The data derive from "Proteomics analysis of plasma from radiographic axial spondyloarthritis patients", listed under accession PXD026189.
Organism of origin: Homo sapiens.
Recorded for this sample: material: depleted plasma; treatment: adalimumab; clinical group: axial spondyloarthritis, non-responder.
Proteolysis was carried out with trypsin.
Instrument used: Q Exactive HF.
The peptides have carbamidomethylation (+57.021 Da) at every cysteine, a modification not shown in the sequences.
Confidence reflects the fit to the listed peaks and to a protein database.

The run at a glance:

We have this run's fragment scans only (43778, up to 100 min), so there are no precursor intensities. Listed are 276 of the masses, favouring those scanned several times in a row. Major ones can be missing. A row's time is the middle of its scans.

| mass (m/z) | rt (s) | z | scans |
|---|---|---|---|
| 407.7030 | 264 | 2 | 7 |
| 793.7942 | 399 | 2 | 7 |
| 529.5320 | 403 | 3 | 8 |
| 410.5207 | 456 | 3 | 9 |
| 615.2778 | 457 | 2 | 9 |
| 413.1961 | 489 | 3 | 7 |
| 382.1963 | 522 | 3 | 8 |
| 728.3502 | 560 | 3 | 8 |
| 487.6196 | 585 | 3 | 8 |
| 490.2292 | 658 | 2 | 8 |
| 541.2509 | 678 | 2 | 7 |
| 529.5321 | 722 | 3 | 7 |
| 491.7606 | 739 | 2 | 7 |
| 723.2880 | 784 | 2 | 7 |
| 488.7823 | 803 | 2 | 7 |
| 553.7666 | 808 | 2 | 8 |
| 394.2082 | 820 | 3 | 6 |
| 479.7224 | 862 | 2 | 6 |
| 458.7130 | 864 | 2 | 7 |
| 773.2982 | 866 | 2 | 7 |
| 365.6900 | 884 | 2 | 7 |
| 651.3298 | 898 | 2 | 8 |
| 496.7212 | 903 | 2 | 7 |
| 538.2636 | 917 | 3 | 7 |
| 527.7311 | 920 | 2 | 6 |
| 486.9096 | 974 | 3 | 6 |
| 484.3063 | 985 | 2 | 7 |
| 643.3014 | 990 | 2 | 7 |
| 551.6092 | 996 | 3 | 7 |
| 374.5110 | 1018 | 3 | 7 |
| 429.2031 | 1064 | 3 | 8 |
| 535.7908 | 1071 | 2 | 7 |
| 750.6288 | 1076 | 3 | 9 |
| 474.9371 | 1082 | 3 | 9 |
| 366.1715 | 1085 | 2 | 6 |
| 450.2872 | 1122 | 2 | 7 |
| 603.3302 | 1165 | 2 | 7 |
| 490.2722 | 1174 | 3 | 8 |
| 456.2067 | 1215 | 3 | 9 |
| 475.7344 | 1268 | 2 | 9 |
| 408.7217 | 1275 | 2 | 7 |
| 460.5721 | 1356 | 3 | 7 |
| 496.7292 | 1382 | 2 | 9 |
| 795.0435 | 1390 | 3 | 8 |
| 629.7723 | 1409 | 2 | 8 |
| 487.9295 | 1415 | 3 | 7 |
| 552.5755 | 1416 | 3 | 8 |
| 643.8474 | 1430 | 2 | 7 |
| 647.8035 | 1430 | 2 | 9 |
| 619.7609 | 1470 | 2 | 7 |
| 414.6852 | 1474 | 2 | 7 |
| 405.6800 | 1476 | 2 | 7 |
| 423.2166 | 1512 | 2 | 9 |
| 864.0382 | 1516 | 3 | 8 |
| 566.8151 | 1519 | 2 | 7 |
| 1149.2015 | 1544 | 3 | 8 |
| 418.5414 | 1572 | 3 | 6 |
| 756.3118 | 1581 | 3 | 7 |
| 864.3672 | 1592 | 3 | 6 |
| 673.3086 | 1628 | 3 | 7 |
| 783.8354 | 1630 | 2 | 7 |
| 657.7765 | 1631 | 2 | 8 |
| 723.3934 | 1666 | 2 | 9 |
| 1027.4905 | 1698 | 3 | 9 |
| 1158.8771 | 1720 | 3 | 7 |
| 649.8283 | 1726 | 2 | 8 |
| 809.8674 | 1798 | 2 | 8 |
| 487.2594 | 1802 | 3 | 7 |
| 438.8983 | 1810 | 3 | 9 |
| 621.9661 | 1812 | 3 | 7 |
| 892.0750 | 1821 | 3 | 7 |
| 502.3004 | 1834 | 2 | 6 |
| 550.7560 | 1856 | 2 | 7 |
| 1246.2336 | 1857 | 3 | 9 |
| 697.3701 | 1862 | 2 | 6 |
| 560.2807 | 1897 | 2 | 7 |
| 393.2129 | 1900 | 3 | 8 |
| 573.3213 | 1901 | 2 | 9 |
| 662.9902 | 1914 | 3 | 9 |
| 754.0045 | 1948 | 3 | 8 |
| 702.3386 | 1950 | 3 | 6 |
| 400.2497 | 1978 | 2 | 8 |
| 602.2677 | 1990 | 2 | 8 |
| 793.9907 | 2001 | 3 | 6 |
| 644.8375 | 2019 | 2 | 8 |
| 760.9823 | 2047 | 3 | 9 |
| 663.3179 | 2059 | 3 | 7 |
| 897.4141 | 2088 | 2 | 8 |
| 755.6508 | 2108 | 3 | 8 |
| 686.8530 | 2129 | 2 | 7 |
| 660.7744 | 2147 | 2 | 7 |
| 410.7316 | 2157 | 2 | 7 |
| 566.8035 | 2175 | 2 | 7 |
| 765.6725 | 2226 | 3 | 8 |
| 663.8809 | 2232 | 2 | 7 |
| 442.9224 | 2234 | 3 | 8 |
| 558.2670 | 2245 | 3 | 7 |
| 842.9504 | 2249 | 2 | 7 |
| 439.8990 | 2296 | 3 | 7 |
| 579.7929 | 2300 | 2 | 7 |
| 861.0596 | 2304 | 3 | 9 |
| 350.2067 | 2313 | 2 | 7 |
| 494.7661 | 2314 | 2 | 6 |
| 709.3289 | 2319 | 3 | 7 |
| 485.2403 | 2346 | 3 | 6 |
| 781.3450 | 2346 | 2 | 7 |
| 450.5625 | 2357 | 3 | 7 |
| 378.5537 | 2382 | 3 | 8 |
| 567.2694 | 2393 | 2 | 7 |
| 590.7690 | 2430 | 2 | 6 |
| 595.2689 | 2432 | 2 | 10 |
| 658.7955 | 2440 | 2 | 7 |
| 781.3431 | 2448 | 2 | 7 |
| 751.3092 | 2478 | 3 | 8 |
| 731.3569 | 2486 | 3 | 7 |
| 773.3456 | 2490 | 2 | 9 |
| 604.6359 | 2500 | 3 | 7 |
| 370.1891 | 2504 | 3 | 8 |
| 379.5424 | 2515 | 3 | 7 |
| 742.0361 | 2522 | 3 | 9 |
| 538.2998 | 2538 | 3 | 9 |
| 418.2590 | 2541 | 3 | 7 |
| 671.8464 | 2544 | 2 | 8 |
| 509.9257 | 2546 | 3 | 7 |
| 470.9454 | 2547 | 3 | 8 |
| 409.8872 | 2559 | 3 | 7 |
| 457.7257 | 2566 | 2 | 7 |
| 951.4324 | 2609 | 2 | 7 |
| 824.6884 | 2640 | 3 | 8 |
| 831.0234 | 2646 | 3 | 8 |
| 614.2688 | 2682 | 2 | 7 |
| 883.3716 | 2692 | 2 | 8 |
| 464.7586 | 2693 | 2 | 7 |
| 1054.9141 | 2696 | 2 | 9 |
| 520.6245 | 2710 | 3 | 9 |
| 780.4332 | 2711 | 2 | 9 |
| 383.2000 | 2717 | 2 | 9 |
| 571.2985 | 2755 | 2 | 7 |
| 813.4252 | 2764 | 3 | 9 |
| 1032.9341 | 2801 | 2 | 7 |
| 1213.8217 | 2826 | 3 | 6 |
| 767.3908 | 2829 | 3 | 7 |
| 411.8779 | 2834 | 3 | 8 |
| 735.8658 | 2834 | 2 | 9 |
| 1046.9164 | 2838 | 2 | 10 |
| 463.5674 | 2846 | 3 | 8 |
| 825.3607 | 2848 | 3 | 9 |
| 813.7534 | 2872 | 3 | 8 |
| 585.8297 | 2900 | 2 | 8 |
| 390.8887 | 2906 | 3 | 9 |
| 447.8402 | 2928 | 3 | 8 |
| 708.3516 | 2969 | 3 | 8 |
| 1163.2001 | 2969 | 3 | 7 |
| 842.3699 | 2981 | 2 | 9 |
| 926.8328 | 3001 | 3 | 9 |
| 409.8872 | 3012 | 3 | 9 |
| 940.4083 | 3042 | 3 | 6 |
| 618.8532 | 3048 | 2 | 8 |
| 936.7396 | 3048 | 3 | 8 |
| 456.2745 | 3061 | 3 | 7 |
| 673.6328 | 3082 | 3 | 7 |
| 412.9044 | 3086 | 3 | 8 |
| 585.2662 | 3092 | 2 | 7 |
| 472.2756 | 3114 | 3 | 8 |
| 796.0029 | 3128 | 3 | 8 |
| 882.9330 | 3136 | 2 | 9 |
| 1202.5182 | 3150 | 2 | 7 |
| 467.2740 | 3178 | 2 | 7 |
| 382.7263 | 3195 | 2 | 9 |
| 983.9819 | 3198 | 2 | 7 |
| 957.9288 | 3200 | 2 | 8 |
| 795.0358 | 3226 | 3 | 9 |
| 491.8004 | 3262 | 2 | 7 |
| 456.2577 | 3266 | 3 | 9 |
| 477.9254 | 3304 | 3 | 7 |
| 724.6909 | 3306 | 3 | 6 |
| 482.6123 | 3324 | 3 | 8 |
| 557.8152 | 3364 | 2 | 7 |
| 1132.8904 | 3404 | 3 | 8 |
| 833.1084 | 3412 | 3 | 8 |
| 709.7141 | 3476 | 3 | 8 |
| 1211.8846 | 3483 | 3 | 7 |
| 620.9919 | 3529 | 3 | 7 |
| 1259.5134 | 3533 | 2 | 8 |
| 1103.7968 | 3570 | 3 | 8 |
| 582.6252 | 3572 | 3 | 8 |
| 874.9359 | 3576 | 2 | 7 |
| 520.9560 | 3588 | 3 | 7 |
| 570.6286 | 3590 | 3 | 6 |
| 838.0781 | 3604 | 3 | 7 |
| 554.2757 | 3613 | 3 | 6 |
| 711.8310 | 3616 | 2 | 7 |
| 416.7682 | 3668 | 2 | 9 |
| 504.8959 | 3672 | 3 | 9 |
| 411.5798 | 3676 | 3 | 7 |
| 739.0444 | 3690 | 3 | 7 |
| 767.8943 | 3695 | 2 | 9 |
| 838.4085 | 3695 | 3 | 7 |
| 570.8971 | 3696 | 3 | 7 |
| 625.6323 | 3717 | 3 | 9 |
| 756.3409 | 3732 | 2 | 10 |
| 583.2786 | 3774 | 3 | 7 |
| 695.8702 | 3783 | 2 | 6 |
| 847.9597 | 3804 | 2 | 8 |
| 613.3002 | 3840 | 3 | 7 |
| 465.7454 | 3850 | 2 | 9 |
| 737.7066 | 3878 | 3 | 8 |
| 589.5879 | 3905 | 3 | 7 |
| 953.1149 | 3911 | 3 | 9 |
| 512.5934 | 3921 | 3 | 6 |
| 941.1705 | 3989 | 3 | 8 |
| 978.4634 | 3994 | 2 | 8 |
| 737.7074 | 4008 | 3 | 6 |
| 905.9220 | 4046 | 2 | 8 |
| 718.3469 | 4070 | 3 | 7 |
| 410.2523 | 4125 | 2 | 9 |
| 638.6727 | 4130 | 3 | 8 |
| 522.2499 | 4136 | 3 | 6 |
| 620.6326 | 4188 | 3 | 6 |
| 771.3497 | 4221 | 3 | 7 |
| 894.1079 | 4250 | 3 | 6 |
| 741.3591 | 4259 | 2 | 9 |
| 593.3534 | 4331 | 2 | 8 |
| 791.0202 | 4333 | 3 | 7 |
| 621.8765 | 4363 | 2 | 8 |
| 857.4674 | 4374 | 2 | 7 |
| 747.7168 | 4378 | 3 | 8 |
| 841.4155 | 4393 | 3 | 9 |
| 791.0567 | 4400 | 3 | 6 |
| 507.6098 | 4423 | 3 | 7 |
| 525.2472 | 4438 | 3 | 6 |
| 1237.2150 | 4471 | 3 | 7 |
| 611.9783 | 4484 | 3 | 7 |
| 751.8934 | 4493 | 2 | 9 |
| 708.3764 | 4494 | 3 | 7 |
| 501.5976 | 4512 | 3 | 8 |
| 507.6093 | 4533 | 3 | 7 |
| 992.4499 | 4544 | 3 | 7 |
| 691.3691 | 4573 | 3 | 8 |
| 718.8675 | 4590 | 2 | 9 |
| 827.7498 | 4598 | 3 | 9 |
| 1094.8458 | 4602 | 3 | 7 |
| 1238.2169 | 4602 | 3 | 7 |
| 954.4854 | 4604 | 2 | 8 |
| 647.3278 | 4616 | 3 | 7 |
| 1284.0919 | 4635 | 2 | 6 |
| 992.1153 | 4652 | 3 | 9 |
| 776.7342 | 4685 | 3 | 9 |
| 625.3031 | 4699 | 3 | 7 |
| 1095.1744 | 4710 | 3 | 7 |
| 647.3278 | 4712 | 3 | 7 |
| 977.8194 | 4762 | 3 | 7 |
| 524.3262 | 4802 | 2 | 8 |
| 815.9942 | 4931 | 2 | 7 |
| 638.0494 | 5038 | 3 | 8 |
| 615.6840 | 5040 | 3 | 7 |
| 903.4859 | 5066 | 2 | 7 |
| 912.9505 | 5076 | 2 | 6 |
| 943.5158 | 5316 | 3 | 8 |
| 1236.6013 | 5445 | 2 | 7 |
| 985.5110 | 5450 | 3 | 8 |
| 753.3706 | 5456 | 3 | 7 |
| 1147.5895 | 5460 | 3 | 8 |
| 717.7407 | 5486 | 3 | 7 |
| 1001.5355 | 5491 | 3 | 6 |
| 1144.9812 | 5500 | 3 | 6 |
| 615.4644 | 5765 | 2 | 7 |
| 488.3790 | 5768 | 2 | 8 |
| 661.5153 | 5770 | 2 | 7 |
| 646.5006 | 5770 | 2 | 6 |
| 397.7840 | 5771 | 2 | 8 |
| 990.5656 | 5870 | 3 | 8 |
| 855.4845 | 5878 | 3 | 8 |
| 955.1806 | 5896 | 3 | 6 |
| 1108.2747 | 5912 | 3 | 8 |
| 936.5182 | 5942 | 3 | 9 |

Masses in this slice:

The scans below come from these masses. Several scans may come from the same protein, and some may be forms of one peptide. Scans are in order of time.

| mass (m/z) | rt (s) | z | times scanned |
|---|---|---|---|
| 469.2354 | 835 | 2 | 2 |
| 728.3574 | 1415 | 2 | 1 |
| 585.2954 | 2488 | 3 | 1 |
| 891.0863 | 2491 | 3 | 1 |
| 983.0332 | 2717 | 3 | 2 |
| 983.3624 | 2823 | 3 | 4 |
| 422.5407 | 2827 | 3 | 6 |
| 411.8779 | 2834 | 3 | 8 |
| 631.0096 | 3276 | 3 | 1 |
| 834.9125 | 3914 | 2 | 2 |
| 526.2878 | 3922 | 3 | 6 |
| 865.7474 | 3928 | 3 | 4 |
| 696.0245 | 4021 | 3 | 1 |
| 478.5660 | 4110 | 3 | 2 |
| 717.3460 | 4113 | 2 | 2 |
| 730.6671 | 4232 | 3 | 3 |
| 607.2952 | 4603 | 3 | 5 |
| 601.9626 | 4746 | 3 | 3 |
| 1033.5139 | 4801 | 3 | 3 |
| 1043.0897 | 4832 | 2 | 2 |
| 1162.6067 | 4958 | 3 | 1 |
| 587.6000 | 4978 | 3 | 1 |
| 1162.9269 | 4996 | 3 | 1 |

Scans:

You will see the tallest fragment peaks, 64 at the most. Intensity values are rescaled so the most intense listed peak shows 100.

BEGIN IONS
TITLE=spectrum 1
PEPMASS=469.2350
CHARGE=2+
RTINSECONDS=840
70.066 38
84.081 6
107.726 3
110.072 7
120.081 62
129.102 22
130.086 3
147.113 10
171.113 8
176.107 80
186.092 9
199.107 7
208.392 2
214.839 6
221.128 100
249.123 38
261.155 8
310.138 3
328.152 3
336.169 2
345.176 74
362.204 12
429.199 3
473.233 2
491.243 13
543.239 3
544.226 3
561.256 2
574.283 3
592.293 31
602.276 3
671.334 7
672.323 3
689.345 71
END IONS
Suggested sequence: FTPTETNK (near certain, 99%)
Fragment assignments:
70.066	imm(P)
84.081	imm(K-NH3)
120.081	imm(F)
129.102	y1-H2O
130.086	y1-NH3
147.113	y1
171.113	int TP-CO
199.107	int TP
221.128	a2
249.123	b2
261.155	y2
310.138	int PTE-H2O
328.152	int PTE
336.169	y6-H2O^2
345.176	y6^2
362.204	y3
429.199	int TPTE
473.233	y4-H2O
491.243	y4
543.239	int PTETN
574.283	y5-H2O
592.293	y5
671.334	y6-H2O
672.323	y6-NH3
689.345	y6

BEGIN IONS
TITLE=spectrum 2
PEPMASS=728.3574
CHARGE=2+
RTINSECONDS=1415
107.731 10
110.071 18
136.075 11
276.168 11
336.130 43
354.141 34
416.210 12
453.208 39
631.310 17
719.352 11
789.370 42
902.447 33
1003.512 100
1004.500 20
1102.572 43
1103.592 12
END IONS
Suggested sequence: ESHVTLASPEETR (near certain, 99%)
Fragment assignments:
110.071	imm(H)
276.168	y2
336.130	b3-H2O
354.141	b3
453.208	b4
631.310	y5
719.352	parent-H2O^2
789.370	y7
902.447	y8
1003.512	y9
1102.572	y10

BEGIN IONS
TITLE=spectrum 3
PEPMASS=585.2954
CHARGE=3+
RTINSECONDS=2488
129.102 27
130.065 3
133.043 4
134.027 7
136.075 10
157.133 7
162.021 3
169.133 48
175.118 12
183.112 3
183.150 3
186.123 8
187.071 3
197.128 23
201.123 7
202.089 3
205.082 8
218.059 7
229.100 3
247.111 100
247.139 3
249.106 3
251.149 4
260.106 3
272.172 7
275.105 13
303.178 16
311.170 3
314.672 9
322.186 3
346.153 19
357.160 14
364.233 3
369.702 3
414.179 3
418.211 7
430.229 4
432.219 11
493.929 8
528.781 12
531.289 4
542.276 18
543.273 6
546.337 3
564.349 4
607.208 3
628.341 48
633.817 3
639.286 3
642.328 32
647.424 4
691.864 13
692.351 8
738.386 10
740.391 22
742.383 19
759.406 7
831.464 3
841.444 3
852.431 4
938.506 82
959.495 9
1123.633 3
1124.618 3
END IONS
Suggested sequence: no confident match

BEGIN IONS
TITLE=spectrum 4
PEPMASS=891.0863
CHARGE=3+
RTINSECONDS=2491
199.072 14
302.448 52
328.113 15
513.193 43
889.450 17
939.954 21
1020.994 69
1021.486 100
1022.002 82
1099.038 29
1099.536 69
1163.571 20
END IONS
Suggested sequence: ESEQGVYTCTAQGIWKNEQKGEK picked at isotope +1 (long shot, 15%) / ESEQGVYTCTAQ(+0.98)GIWKNEQKGEK (long shot, 15%) / ESEQGVYTCTAQGIWKNEQ(+0.98)KGEK (long shot, 15%) / ESEQGVYTCTAQGIWKN(+0.98)EQKGEK (long shot, 10%) / something unlisted (toss-up, 45%)
Fragment assignments for the first candidate:
199.072	b2-H2O
328.113	b3-H2O
513.193	b5-H2O
1020.994	y17^2
1099.038	y19^2
1099.536	y19^2 iso1

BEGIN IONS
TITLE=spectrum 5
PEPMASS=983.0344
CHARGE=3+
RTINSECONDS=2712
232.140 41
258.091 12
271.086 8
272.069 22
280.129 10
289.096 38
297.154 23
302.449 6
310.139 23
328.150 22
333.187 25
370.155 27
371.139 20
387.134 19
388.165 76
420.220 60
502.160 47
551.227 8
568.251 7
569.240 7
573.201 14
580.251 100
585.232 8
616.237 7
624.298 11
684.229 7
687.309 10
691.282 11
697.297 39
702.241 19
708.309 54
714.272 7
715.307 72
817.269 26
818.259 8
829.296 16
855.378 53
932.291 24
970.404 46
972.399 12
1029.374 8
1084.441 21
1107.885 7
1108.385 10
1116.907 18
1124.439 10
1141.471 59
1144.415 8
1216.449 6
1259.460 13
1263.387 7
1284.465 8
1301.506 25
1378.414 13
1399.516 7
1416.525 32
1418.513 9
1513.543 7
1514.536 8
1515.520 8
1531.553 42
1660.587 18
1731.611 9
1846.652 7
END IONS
Suggested sequence: QCVPTEPCEDAEDDCGNDFQCSTGR (near certain, 99%)
Fragment assignments:
232.140	y2
258.091	int PC
271.086	b2-H2O
272.069	b2-NH3
289.096	b2
310.139	int PTE-H2O
328.150	int PTE
333.187	y3
370.155	b3-H2O
371.139	b3-NH3
387.134	int EPC
388.165	b3
420.220	y4
502.160	int PCED
568.251	b5-H2O
569.240	b5-NH3
573.201	int PCEDA
580.251	y5
585.232	int PTEPC
687.309	a6
691.282	y6-NH3
697.297	b6-H2O
702.241	int PCEDAE
708.309	y6
714.272	int PTEPCE
715.307	b6
855.378	y7
970.404	y8
972.399	b8
1084.441	y9
1107.885	y19-H2O^2
1108.385	y19-NH3^2
1116.907	y19^2
1124.439	y10-NH3
1141.471	y10
1216.449	b10
1284.465	y11-NH3
1301.506	y11
1399.516	b12-NH3
1416.525	b12
1513.543	b13-H2O
1514.536	b13-NH3
1531.553	b13
1660.587	y14
1731.611	y15
1846.652	y16

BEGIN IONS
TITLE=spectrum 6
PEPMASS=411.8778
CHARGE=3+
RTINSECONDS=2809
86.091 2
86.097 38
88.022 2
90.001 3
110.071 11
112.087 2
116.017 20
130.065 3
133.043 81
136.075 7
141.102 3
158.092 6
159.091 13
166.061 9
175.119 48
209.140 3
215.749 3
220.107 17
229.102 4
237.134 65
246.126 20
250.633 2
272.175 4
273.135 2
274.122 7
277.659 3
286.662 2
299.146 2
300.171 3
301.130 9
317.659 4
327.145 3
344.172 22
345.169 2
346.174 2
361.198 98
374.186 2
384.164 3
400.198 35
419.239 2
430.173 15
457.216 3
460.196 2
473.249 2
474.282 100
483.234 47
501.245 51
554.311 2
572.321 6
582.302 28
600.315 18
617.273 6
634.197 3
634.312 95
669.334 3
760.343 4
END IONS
Suggested sequence: VHYTVCIWR (near certain, 99%)
Fragment assignments:
86.097	imm(L/I)
110.071	imm(H)
112.087	imm(R-NH3)
133.043	imm(C(cam))
136.075	imm(Y)
158.092	y1-NH3
159.091	imm(W)
175.119	y1
209.140	a2
237.134	b2
246.126	int CI-CO
272.175	int IW-CO
273.135	int HY-CO
274.122	int CI
300.171	int IW
301.130	int HY
317.659	y4^2
344.172	y2-NH3
361.198	y2
400.198	b3
473.249	a4
474.282	y3
483.234	b4-H2O
501.245	b4
572.321	a5
582.302	b5-H2O
600.315	b5
634.312	y4
760.343	b6

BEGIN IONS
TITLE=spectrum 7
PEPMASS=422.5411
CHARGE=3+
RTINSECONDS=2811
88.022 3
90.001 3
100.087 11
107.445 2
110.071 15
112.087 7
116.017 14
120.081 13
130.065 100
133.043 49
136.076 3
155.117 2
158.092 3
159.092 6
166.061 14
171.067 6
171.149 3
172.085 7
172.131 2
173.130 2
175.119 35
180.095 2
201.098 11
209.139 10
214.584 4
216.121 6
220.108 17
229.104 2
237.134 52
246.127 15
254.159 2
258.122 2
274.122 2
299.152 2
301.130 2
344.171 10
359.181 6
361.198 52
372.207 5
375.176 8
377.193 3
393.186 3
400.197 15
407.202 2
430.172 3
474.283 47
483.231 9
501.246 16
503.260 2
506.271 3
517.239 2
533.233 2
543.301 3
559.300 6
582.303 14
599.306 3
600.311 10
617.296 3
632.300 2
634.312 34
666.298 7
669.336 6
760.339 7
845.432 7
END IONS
Suggested sequence: VHYTVCIW(+31.99)R (long shot, 35%) / something unlisted (likely, 65%)
Fragment assignments:
110.071	imm(H)
112.087	imm(R-NH3)
133.043	imm(C(cam))
136.076	imm(Y)
158.092	y1-NH3
159.092	imm(W)
175.119	y1
209.139	a2
237.134	b2
372.207	a3
375.176	y2-H2O
393.186	y2
400.197	b3
483.231	b4-H2O
501.246	b4
506.271	y3
582.303	b5-H2O
600.311	b5
666.298	y4
760.339	b6

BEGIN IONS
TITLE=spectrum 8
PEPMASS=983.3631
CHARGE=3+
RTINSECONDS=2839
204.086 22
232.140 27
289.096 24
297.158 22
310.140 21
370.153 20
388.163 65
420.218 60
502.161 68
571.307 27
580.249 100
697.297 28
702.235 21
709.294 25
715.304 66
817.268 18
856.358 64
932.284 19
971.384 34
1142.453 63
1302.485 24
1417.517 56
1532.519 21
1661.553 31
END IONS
Relative to scan 5, this peptide measures about 0.99 Da heavier. Recurring here: that scan's b2, b3, b6, y2, y4 and y5. Shifted by that mass: that scan's y6 to 709.294, y7 to 856.358, y8 to 971.384, y10 to 1142.453, y11 to 1302.485.
Suggested sequence: QCVPTEPCEDAEDDCGNDFQ(+0.98)CSTGR (near certain, 98%)
Fragment assignments:
232.140	y2
289.096	b2
370.153	b3-H2O
388.163	b3
420.218	y4
502.161	int PCED
580.249	y5
697.297	b6-H2O
702.235	int PCEDAE
709.294	y6
715.304	b6
856.358	y7
971.384	y8
1142.453	y10
1302.485	y11
1417.517	y12
1532.519	y13
1661.553	y14

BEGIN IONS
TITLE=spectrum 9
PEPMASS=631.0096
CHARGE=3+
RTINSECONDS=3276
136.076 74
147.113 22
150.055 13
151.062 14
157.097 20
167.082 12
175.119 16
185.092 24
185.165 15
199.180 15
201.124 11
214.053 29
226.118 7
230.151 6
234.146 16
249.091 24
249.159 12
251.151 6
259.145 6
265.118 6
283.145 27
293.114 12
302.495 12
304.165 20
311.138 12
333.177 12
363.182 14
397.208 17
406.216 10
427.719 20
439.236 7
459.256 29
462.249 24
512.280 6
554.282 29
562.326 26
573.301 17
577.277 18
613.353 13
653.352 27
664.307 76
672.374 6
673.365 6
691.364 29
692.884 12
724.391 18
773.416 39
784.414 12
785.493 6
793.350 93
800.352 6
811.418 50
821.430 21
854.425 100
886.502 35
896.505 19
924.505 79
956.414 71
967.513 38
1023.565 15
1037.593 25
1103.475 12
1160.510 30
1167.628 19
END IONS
Suggested sequence: RPWNVASLIYETKGEK (near certain, 99%)
Fragment assignments:
136.076	imm(Y)
147.113	y1
333.177	y3
397.208	b7-H2O^2
406.216	b7^2
427.719	y7^2
554.282	b4
562.326	y5
653.352	b5
691.364	y6
724.391	b6
811.418	b7
854.425	y7
924.505	b8
967.513	y8
1037.593	b9
1167.628	y10
Likely co-fragmented peptide: VGFYESDVMGR (2+, m/z 630.29): b2 157.097, y1 175.119, b3 304.165, y3 363.182, y4 462.249, y5 577.277, y6 664.307, y7 793.350, y8 956.414, y10 1160.510

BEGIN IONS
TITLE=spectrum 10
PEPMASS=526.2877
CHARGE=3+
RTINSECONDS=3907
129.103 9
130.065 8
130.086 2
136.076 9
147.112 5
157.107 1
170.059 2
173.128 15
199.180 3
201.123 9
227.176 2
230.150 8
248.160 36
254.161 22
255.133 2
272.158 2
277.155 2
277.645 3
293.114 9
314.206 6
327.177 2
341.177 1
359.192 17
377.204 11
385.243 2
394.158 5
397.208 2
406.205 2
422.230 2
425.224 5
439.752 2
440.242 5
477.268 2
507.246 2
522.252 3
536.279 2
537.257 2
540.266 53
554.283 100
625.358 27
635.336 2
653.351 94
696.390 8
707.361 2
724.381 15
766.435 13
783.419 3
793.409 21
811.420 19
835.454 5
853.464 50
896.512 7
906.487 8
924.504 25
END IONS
Compared with scan 9, this peptide measures about 314.17 Da lighter. The peaks in common include that scan's b4, b5, b6, b7, b8 and y1. Moved by the same mass: scan 9's y5 to 248.160 (y2 here), y6 to 377.204 (y3 here), y7 to 540.266 (y4 here), y10 to 853.464 (y7 here).
Suggested sequence: RPWNVASLIYETK (near certain, 99%)
Fragment assignments:
129.103	y1-H2O
130.086	y1-NH3
136.076	imm(Y)
147.112	y1
173.128	int SL-CO
199.180	int LI-CO
201.123	int SL
227.176	int LI
230.150	y2-H2O
248.160	y2
254.161	b2
272.158	int ASL
277.155	int IY
277.645	b4^2
293.114	int YE
314.206	int SLI
327.177	b5^2
359.192	y3-H2O
377.204	y3
385.243	int ASLI
394.158	int YET
397.208	b7-H2O^2
422.230	b3-H2O
440.242	b3
477.268	int SLIY
507.246	int IYET
522.252	y4-H2O
537.257	b4-NH3
540.266	y4
554.283	b4
625.358	a5
635.336	b5-H2O
653.351	b5
696.390	a6
707.361	b6-NH3
724.381	b6
766.435	y6
793.409	b7-H2O
811.420	b7
835.454	y7-H2O
853.464	y7
896.512	a8
906.487	b8-H2O
924.504	b8

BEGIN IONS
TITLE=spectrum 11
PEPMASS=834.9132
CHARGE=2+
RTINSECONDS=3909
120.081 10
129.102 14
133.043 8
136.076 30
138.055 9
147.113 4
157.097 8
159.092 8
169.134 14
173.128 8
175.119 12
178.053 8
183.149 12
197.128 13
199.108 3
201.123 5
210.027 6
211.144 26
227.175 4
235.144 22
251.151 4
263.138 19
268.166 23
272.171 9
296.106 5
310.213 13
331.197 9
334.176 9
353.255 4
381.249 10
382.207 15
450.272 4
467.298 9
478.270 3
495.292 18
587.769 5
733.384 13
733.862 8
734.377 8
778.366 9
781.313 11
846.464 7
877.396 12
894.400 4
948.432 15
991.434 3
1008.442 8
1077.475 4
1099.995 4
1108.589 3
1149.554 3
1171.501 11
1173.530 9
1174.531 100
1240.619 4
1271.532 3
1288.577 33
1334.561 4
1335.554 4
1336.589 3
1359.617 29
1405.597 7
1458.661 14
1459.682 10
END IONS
Suggested sequence: LPVANPQ(+0.98)ACENWLR (near certain, 99%)
Fragment assignments:
133.043	imm(C(cam))
159.092	imm(W)
169.134	int PV-CO
175.119	y1
183.149	a2
197.128	int PV
211.144	b2
268.166	int PVA
310.213	b3
353.255	a4
381.249	b4
382.207	int PVAN
467.298	a5
478.270	b5-NH3
495.292	b5
587.769	y9^2
778.366	y13^2
877.396	y6
948.432	y7
1077.475	y8
1174.531	y9
1271.532	y10-NH3
1288.577	y10
1359.617	y11
1458.661	y12

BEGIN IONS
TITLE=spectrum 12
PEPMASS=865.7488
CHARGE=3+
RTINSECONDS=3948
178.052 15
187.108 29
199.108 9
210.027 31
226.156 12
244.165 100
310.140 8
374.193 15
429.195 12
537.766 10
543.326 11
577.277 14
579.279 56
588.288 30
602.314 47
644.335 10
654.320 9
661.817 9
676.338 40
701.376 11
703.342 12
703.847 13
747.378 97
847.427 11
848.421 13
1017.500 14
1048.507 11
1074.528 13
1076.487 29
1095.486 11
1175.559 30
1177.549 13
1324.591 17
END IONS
Suggested sequence: VSYDLGSGMASVVSNQNHNDGKWK picked at isotope +2 (long shot, 35%) / something unlisted (likely, 65%)
Fragment assignments:
187.108	b2
374.193	y6^2
747.378	y6

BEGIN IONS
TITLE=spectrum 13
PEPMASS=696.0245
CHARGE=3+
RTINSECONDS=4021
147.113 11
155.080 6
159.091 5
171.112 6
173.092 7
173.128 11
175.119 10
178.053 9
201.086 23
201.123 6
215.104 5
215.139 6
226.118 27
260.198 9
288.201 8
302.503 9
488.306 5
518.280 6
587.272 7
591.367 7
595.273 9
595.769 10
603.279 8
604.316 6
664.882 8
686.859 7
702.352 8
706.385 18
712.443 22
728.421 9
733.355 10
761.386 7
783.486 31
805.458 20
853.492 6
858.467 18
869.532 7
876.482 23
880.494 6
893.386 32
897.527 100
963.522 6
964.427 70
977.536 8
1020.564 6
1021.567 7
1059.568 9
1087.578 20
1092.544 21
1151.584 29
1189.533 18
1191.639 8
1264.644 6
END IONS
Suggested sequence: FVRLPVANPQACENW(+15.99)LR (likely, 75%) / something unlisted (long shot, 25%)
Fragment assignments:
159.091	imm(W)
171.112	int VA
175.119	y1
226.118	int PQ
288.201	y2
595.273	y9^2
595.769	y9^2 iso1
604.316	y4
712.443	b6
733.355	y5
783.486	b7
869.532	a8
880.494	b8-NH3
893.386	y6
897.527	b8
964.427	y7
977.536	b9-NH3
1189.533	y9

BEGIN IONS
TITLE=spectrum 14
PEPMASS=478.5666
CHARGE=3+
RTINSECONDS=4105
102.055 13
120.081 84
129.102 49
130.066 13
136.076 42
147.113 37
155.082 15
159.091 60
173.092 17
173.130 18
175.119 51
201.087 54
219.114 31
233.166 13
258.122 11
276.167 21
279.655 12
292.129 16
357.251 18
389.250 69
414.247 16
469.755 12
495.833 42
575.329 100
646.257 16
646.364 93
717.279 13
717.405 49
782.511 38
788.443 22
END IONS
Suggested sequence: AEMADQAAAWLTR (near certain, 99%)
Fragment assignments:
102.055	imm(E)
159.091	imm(W)
173.092	a2
175.119	y1
201.087	b2
258.122	int AW
276.167	y2
279.655	y4-NH3^2
389.250	y3
575.329	y4
646.257	b6
646.364	y5
717.279	b7
717.405	y6
788.443	y7

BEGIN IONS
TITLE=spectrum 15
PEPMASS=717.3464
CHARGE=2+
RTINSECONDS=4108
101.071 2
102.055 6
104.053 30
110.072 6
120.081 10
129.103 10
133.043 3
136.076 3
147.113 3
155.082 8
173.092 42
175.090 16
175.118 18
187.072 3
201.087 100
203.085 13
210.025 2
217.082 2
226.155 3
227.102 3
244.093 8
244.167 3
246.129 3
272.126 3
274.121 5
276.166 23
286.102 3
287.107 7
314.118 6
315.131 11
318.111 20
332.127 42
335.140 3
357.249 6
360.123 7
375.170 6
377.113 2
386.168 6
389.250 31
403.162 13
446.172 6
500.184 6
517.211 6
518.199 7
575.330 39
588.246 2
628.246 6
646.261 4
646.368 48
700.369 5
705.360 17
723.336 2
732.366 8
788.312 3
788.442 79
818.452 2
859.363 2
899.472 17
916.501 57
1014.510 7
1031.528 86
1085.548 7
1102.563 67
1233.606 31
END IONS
Same neutral mass as scan 14, at another charge and at about the same time. Recurring here: that scan's b2, y1, y2, y3, y4, y5 and y7.
Suggested sequence: AEMADQAAAWLTR (near certain, 99%)
Fragment assignments:
101.071	imm(Q)
102.055	imm(E)
104.053	imm(M)
173.092	a2
175.090	int MA-CO
175.118	y1
187.072	int AD
201.087	b2
203.085	int MA
244.093	int DQ
276.166	y2
314.118	b3-H2O
315.131	int ADQ
318.111	int MAD
332.127	b3
375.170	a4
386.168	int ADQA
389.250	y3
403.162	b4
446.172	int MADQ
500.184	b5-H2O
575.330	y4
628.246	b6-H2O
646.368	y5
700.369	y6-NH3
788.442	y7
859.363	b9
899.472	y8-NH3
916.501	y8
1014.510	y9-NH3
1031.528	y9
1085.548	y10-NH3
1102.563	y10
1233.606	y11

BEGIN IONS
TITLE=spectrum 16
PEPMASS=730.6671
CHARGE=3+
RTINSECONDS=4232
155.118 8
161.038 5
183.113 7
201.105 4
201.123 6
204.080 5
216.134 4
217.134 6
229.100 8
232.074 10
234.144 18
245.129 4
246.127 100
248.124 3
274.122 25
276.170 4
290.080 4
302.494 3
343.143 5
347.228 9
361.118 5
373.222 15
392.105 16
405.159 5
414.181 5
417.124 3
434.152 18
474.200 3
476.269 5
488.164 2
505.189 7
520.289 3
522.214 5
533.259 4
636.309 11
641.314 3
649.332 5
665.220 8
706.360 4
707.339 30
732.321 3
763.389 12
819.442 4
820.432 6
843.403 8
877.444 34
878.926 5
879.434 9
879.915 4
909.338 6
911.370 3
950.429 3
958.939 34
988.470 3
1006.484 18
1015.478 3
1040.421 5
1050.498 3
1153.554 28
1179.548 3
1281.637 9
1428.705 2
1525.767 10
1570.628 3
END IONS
Suggested sequence: CLCACPFKFEGIACEISK (near certain, 99%)
Fragment assignments:
183.113	int IS-H2O
201.123	int IS
204.080	int CA-CO
216.134	y2-H2O
217.134	int PF-CO
232.074	int CA
234.144	y2
245.129	int PF
246.127	a2
274.122	b2
276.170	int FK
290.080	int CE
347.228	y3
361.118	int ACE
373.222	int PFK
392.105	int CAC
405.159	int CPF
434.152	b3
474.200	int IACE
476.269	y4
505.189	b4
520.289	int PFKF
649.332	int PFKFE
665.220	b5
706.360	int PFKFEG
707.339	y6
763.389	y13^2
843.403	y14^2
877.444	y8
878.926	y15^2
879.434	y15^2 iso1
909.338	b7
950.429	y16-NH3^2
958.939	y16^2
988.470	y9-H2O
1006.484	y9
1015.478	y17^2
1153.554	y10
1281.637	y11
1428.705	y12
1525.767	y13

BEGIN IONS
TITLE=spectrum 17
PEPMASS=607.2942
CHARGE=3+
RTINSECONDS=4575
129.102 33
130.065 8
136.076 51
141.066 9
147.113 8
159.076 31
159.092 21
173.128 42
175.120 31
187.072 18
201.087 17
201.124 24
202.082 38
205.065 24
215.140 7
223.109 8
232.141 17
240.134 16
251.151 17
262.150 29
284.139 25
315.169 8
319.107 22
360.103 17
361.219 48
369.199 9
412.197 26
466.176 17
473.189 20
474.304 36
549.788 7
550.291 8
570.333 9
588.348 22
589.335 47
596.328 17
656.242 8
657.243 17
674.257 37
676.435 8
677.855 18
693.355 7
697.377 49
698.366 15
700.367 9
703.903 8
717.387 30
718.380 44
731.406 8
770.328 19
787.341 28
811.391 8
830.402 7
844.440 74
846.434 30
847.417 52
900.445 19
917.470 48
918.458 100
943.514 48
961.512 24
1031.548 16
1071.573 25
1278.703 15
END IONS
Suggested sequence: M(+15.99)GNFPWQVFTNIHGR (near certain, 99%)
Fragment assignments:
141.066	b2-CH4SO
159.092	imm(W)
175.120	y1
205.065	b2
232.141	y2
319.107	b3
369.199	y3
412.197	int PWQ
466.176	b4
596.328	y5
677.855	y11^2
697.377	y6
844.440	y7
943.514	y8
1071.573	y9

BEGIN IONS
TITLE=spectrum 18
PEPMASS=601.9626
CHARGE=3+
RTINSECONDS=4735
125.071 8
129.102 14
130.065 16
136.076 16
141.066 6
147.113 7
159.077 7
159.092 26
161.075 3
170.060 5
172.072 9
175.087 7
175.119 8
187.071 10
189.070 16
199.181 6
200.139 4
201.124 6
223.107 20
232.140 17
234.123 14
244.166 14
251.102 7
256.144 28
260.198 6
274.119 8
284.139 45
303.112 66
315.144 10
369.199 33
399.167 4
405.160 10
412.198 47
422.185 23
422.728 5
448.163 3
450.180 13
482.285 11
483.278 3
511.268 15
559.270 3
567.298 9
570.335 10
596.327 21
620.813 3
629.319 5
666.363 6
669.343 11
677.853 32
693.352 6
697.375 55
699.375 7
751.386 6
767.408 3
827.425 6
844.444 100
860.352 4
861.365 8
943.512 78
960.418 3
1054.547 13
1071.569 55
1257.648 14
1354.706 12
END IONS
Relative to scan 17, this peptide measures about 15.99 Da lighter. Shared peaks include that scan's y2, y3, y5, y6, y7, y8, y9 and y11^2. Shifted by that mass: scan 17's b2 to 189.070, b3 to 303.112, b4 to 450.180.
Suggested sequence: MGNFPWQVFTNIHGR (near certain, 99%)
Fragment assignments:
159.092	imm(W)
161.075	a2
172.072	int GN
175.119	y1
189.070	b2
232.140	y2
256.144	int PW-CO
284.139	int PW
303.112	b3
315.144	int WQ
369.199	y3
412.198	int PWQ
422.185	a4
422.728	y7^2
450.180	b4
482.285	y4
511.268	int PWQV
559.270	int FPWQ
596.327	y5
620.813	y10-NH3^2
669.343	y11-NH3^2
677.853	y11^2
697.375	y6
751.386	y12^2
827.425	y7-NH3
844.444	y7
861.365	b7
943.512	y8
1054.547	y9-NH3
1071.569	y9
1257.648	y10
1354.706	y11

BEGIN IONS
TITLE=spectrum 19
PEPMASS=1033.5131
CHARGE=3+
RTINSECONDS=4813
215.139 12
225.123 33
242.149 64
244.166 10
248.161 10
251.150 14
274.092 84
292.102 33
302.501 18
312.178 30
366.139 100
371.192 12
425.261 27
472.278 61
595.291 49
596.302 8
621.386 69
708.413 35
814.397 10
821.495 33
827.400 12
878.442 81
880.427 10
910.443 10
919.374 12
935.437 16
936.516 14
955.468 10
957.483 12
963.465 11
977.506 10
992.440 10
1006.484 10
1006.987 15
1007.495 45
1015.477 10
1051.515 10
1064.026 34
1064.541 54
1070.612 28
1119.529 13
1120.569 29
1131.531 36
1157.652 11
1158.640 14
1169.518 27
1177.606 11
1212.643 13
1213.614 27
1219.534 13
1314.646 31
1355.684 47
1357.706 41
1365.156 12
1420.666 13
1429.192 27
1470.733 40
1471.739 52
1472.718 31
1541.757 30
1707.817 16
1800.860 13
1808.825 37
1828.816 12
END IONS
Suggested sequence: LQETSNWLLSQQ(+0.98)QADGSFQDLSPVIHR (long shot, 35%) / LQETSNWLLSQ(+0.98)QQADGSFQDLSPVIHR (long shot, 30%) / LQETSNWLLSQQQ(+0.98)ADGSFQDLSPVIHR (long shot, 30%)
Fragment assignments for the first candidate:
225.123	b2-NH3
242.149	b2
312.178	y2
371.192	b3
425.261	y3
621.386	y5
708.413	y6
821.495	y7
936.516	y8
955.468	b8-NH3
1007.495	y18^2
1064.026	y19^2
1120.569	y20^2
1213.614	y21^2
1355.684	y12
1420.666	y25-NH3^2
1429.192	y25^2
1470.733	y13
1471.739	y13 iso1
1541.757	y14
1800.860	b16

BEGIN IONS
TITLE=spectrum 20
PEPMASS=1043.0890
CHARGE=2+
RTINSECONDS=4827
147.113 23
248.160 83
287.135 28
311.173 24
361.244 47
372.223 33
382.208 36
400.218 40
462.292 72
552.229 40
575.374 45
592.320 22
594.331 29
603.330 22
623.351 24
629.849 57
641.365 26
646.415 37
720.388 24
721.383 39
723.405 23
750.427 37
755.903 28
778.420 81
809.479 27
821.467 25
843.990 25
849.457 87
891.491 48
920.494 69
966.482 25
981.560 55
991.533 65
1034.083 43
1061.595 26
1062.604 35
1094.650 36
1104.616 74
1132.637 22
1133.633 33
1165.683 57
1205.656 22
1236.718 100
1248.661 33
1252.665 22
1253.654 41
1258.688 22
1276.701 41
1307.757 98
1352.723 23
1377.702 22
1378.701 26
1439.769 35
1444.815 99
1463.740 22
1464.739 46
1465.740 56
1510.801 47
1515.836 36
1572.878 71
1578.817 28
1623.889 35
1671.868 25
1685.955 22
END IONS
Suggested sequence: ASAGLLGAHAAAITAYALTLTK (near certain, 99%)
Fragment assignments:
147.113	y1
248.160	y2
287.135	b4
361.244	y3
372.223	a5
382.208	b5-H2O
400.218	b5
462.292	y4
575.374	y5
594.331	b14-H2O^2
603.330	b14^2
623.351	b8-H2O
629.849	b15-H2O^2
641.365	b8
646.415	y6
720.388	b16^2
750.427	a9
755.903	b17^2
778.420	b9
809.479	y7
821.467	a10
849.457	b10
920.494	b11
981.560	y9
991.533	b12
1034.083	parent-H2O^2
1094.650	y10
1104.616	b13
1165.683	y11
1205.656	b14
1236.718	y12
1258.688	b15-H2O
1276.701	b15
1307.757	y13
1439.769	b16
1444.815	y14
1510.801	b17
1572.878	y16
1623.889	b18
1685.955	y17
Likely co-fragmented peptide: AGAFCLSEDAGLGISSTASLR (2+, m/z 1042.01): y7 721.383, y9 891.491, y11 1061.595, y12 1132.637, y15 1463.740

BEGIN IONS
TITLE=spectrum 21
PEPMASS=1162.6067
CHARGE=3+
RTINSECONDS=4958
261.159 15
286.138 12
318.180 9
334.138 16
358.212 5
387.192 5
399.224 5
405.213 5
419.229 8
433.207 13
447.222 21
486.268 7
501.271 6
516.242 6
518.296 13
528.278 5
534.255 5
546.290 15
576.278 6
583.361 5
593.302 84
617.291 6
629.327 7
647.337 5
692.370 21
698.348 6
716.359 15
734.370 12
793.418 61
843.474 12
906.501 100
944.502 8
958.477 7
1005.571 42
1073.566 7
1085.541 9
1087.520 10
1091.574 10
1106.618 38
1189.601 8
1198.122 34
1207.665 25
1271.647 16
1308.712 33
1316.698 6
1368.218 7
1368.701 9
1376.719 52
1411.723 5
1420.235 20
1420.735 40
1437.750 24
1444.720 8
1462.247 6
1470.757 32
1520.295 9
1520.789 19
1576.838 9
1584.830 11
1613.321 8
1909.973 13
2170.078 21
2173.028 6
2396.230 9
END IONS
Suggested sequence: LFGEVTSPLFPKPYPNNFETTTVITVPTGYR (near certain, 99%)
Fragment assignments:
261.159	b2
286.138	int GEV
318.180	b3
334.138	int FGE
358.212	int PLF
399.224	int TSPL
419.229	a4
433.207	int FGEV
447.222	b4
486.268	int PKPY
518.296	a5
528.278	b5-H2O
546.290	b5
576.278	y5-NH3
583.361	int PLFPK
593.302	y5
629.327	b6-H2O
647.337	b6
692.370	y6
716.359	b7-H2O
734.370	b7
793.418	y7
906.501	y8
944.502	b9
1005.571	y9
1073.566	b10-H2O
1085.541	y19^2
1091.574	b10
1106.618	y10
1189.601	y21-NH3^2
1198.122	y21^2
1207.665	y11
1271.647	y22^2
1308.712	y12
1376.719	y24^2
1411.723	y25-NH3^2
1420.235	y25^2
1420.735	y13-NH3
1437.750	y13
1462.247	y26-NH3^2
1470.757	y26^2
1520.295	y27^2
1520.789	y27^2 iso1
1576.838	b14
1584.830	y14
1613.321	y29^2
1909.973	y17
2170.078	y19

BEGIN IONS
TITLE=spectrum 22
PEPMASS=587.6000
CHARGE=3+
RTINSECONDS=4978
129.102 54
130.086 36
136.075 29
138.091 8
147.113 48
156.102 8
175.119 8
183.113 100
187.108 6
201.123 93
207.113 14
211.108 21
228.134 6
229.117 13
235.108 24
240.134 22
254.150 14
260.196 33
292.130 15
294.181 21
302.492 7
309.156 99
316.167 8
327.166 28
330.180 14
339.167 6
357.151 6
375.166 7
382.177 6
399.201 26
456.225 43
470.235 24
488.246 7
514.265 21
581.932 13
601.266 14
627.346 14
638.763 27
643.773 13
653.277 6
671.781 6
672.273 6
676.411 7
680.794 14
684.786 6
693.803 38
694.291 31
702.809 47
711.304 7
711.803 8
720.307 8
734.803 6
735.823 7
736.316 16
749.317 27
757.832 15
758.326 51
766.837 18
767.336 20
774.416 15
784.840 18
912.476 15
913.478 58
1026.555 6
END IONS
Suggested sequence: EVQGFESATFLGYFK with a calcium ion in place of two protons (+37.947 Da) (unlocalised) (very likely, 90%)
Fragment assignments:
129.102	y1-H2O
130.086	y1-NH3
136.075	imm(Y)
147.113	y1
201.123	a2
211.108	b2-H2O
229.117	b2
294.181	y2
339.167	b3-H2O
514.265	y4
627.346	y5
693.803	y12-H2O^2
694.291	y12-NH3^2
702.809	y12^2
757.832	y13-H2O^2
758.326	y13-NH3^2
766.837	y13^2
767.336	y13^2 iso1
774.416	y6

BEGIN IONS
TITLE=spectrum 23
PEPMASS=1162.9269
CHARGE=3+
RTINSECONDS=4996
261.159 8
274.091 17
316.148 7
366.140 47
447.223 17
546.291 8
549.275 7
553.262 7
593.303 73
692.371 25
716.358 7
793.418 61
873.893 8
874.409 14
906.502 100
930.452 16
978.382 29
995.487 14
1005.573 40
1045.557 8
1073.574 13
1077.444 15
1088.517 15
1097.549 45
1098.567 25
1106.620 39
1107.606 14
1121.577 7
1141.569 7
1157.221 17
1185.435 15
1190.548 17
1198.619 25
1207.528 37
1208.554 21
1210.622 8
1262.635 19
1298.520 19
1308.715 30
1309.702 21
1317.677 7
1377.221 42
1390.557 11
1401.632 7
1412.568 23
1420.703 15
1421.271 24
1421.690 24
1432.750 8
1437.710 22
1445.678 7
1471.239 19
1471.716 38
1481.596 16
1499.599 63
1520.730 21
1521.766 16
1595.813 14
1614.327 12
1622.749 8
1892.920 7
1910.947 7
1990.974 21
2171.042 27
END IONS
Suggested sequence: LFGEVTSPLFPKPYPNN(+0.98)FETTTVITVPTGYR (toss-up, 50%) / LFGEVTSPLFPKPYPN(+0.98)NFETTTVITVPTGYR (toss-up, 45%)
Fragment assignments for the first candidate:
261.159	b2
447.223	b4
546.291	b5
593.303	y5
692.371	y6
716.358	b7-H2O
793.418	y7
906.502	y8
1005.573	y9
1073.574	b10-H2O
1106.620	y10
1141.569	y20-NH3^2
1198.619	y21^2
1308.715	y12
1377.221	y24^2
1471.239	y26^2
1892.920	y17-H2O
1910.947	y17
2171.042	y19

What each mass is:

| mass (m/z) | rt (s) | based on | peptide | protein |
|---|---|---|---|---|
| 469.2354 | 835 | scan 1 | FTPTETNK | C9 |
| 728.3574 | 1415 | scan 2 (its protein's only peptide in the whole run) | ESHVTLASPEETR | VASN (rests on one peptide) |
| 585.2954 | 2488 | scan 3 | unknown | - |
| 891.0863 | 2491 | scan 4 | ESEQGVYTCTAQGIWKNEQKGEK picked at isotope +1 (only a guess) | C1R, if the peptide is right |
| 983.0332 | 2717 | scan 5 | QCVPTEPCEDAEDDCGNDFQCSTGR | C9 |
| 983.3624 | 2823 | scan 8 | QCVPTEPCEDAEDDCGNDFQ(+0.98)CSTGR | C9 |
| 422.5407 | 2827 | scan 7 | VHYTVCIW(+31.99)R (only a guess) | C4B (or a close relative), if the peptide is right |
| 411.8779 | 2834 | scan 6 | VHYTVCIWR | C4B (or a close relative) |
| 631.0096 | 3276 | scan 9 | RPWNVASLIYETKGEK | C9 |
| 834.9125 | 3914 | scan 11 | LPVANPQ(+0.98)ACENWLR | C1R |
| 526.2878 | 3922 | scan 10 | RPWNVASLIYETK | C9 |
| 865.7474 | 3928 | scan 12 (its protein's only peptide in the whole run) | VSYDLGSGMASVVSNQNHNDGKWK picked at isotope +2 (only a guess) | LAMA2, if the peptide is right (rests on one peptide) |
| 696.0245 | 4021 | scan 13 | FVRLPVANPQACENW(+15.99)LR (uncertain) | C1R, if the peptide is right |
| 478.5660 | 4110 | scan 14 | AEMADQAAAWLTR | C4B |
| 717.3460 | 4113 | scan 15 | AEMADQAAAWLTR | C4B |
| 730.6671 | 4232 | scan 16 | CLCACPFKFEGIACEISK | C9 |
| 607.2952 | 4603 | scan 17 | M(+15.99)GNFPWQVFTNIHGR | C1R |
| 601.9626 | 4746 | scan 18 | MGNFPWQVFTNIHGR | C1R |
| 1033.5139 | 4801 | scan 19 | LQETSNWLLSQQ(+0.98)QADGSFQDLSPVIHR (site uncertain) | C4B |
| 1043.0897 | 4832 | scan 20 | ASAGLLGAHAAAITAYALTLTK | C4B (or a close relative) |
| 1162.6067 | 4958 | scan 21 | LFGEVTSPLFPKPYPNNFETTTVITVPTGYR | C1R |
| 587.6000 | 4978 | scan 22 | EVQGFESATFLGYFK with a calcium ion in place of two protons (+37.947 Da); the site is not settled | GSN |
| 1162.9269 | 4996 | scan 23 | LFGEVTSPLFPKPYPNN(+0.98)FETTTVITVPTGYR (site uncertain) | C1R |

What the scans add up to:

- Scans 1, 5, 8, 9, 10 and 16: 5 peptides of Complement component C9 (C9, P02748). These scans cover residues 87-111, 195-210, 243-250 and 526-543 of its 559 residues.
- Scans 6, 14, 15, 19 and 20: 4 peptides of Complement C4-B (C4B, P0C0L5). These scans cover residues 1100-1126, 1183-1204, 1279-1291 and 1466-1474 of its 1744 residues. 2 of the peptides could also come from a close relative. Scan 7 may belong here too.
- Scans 11, 17, 18, 21 and 23: 3 peptides of Complement C1r subcomponent (C1R, P00736). These scans cover residues 25-55, 472-486 and 612-625 of its 705 residues. Scans 4 and 13 may belong here too.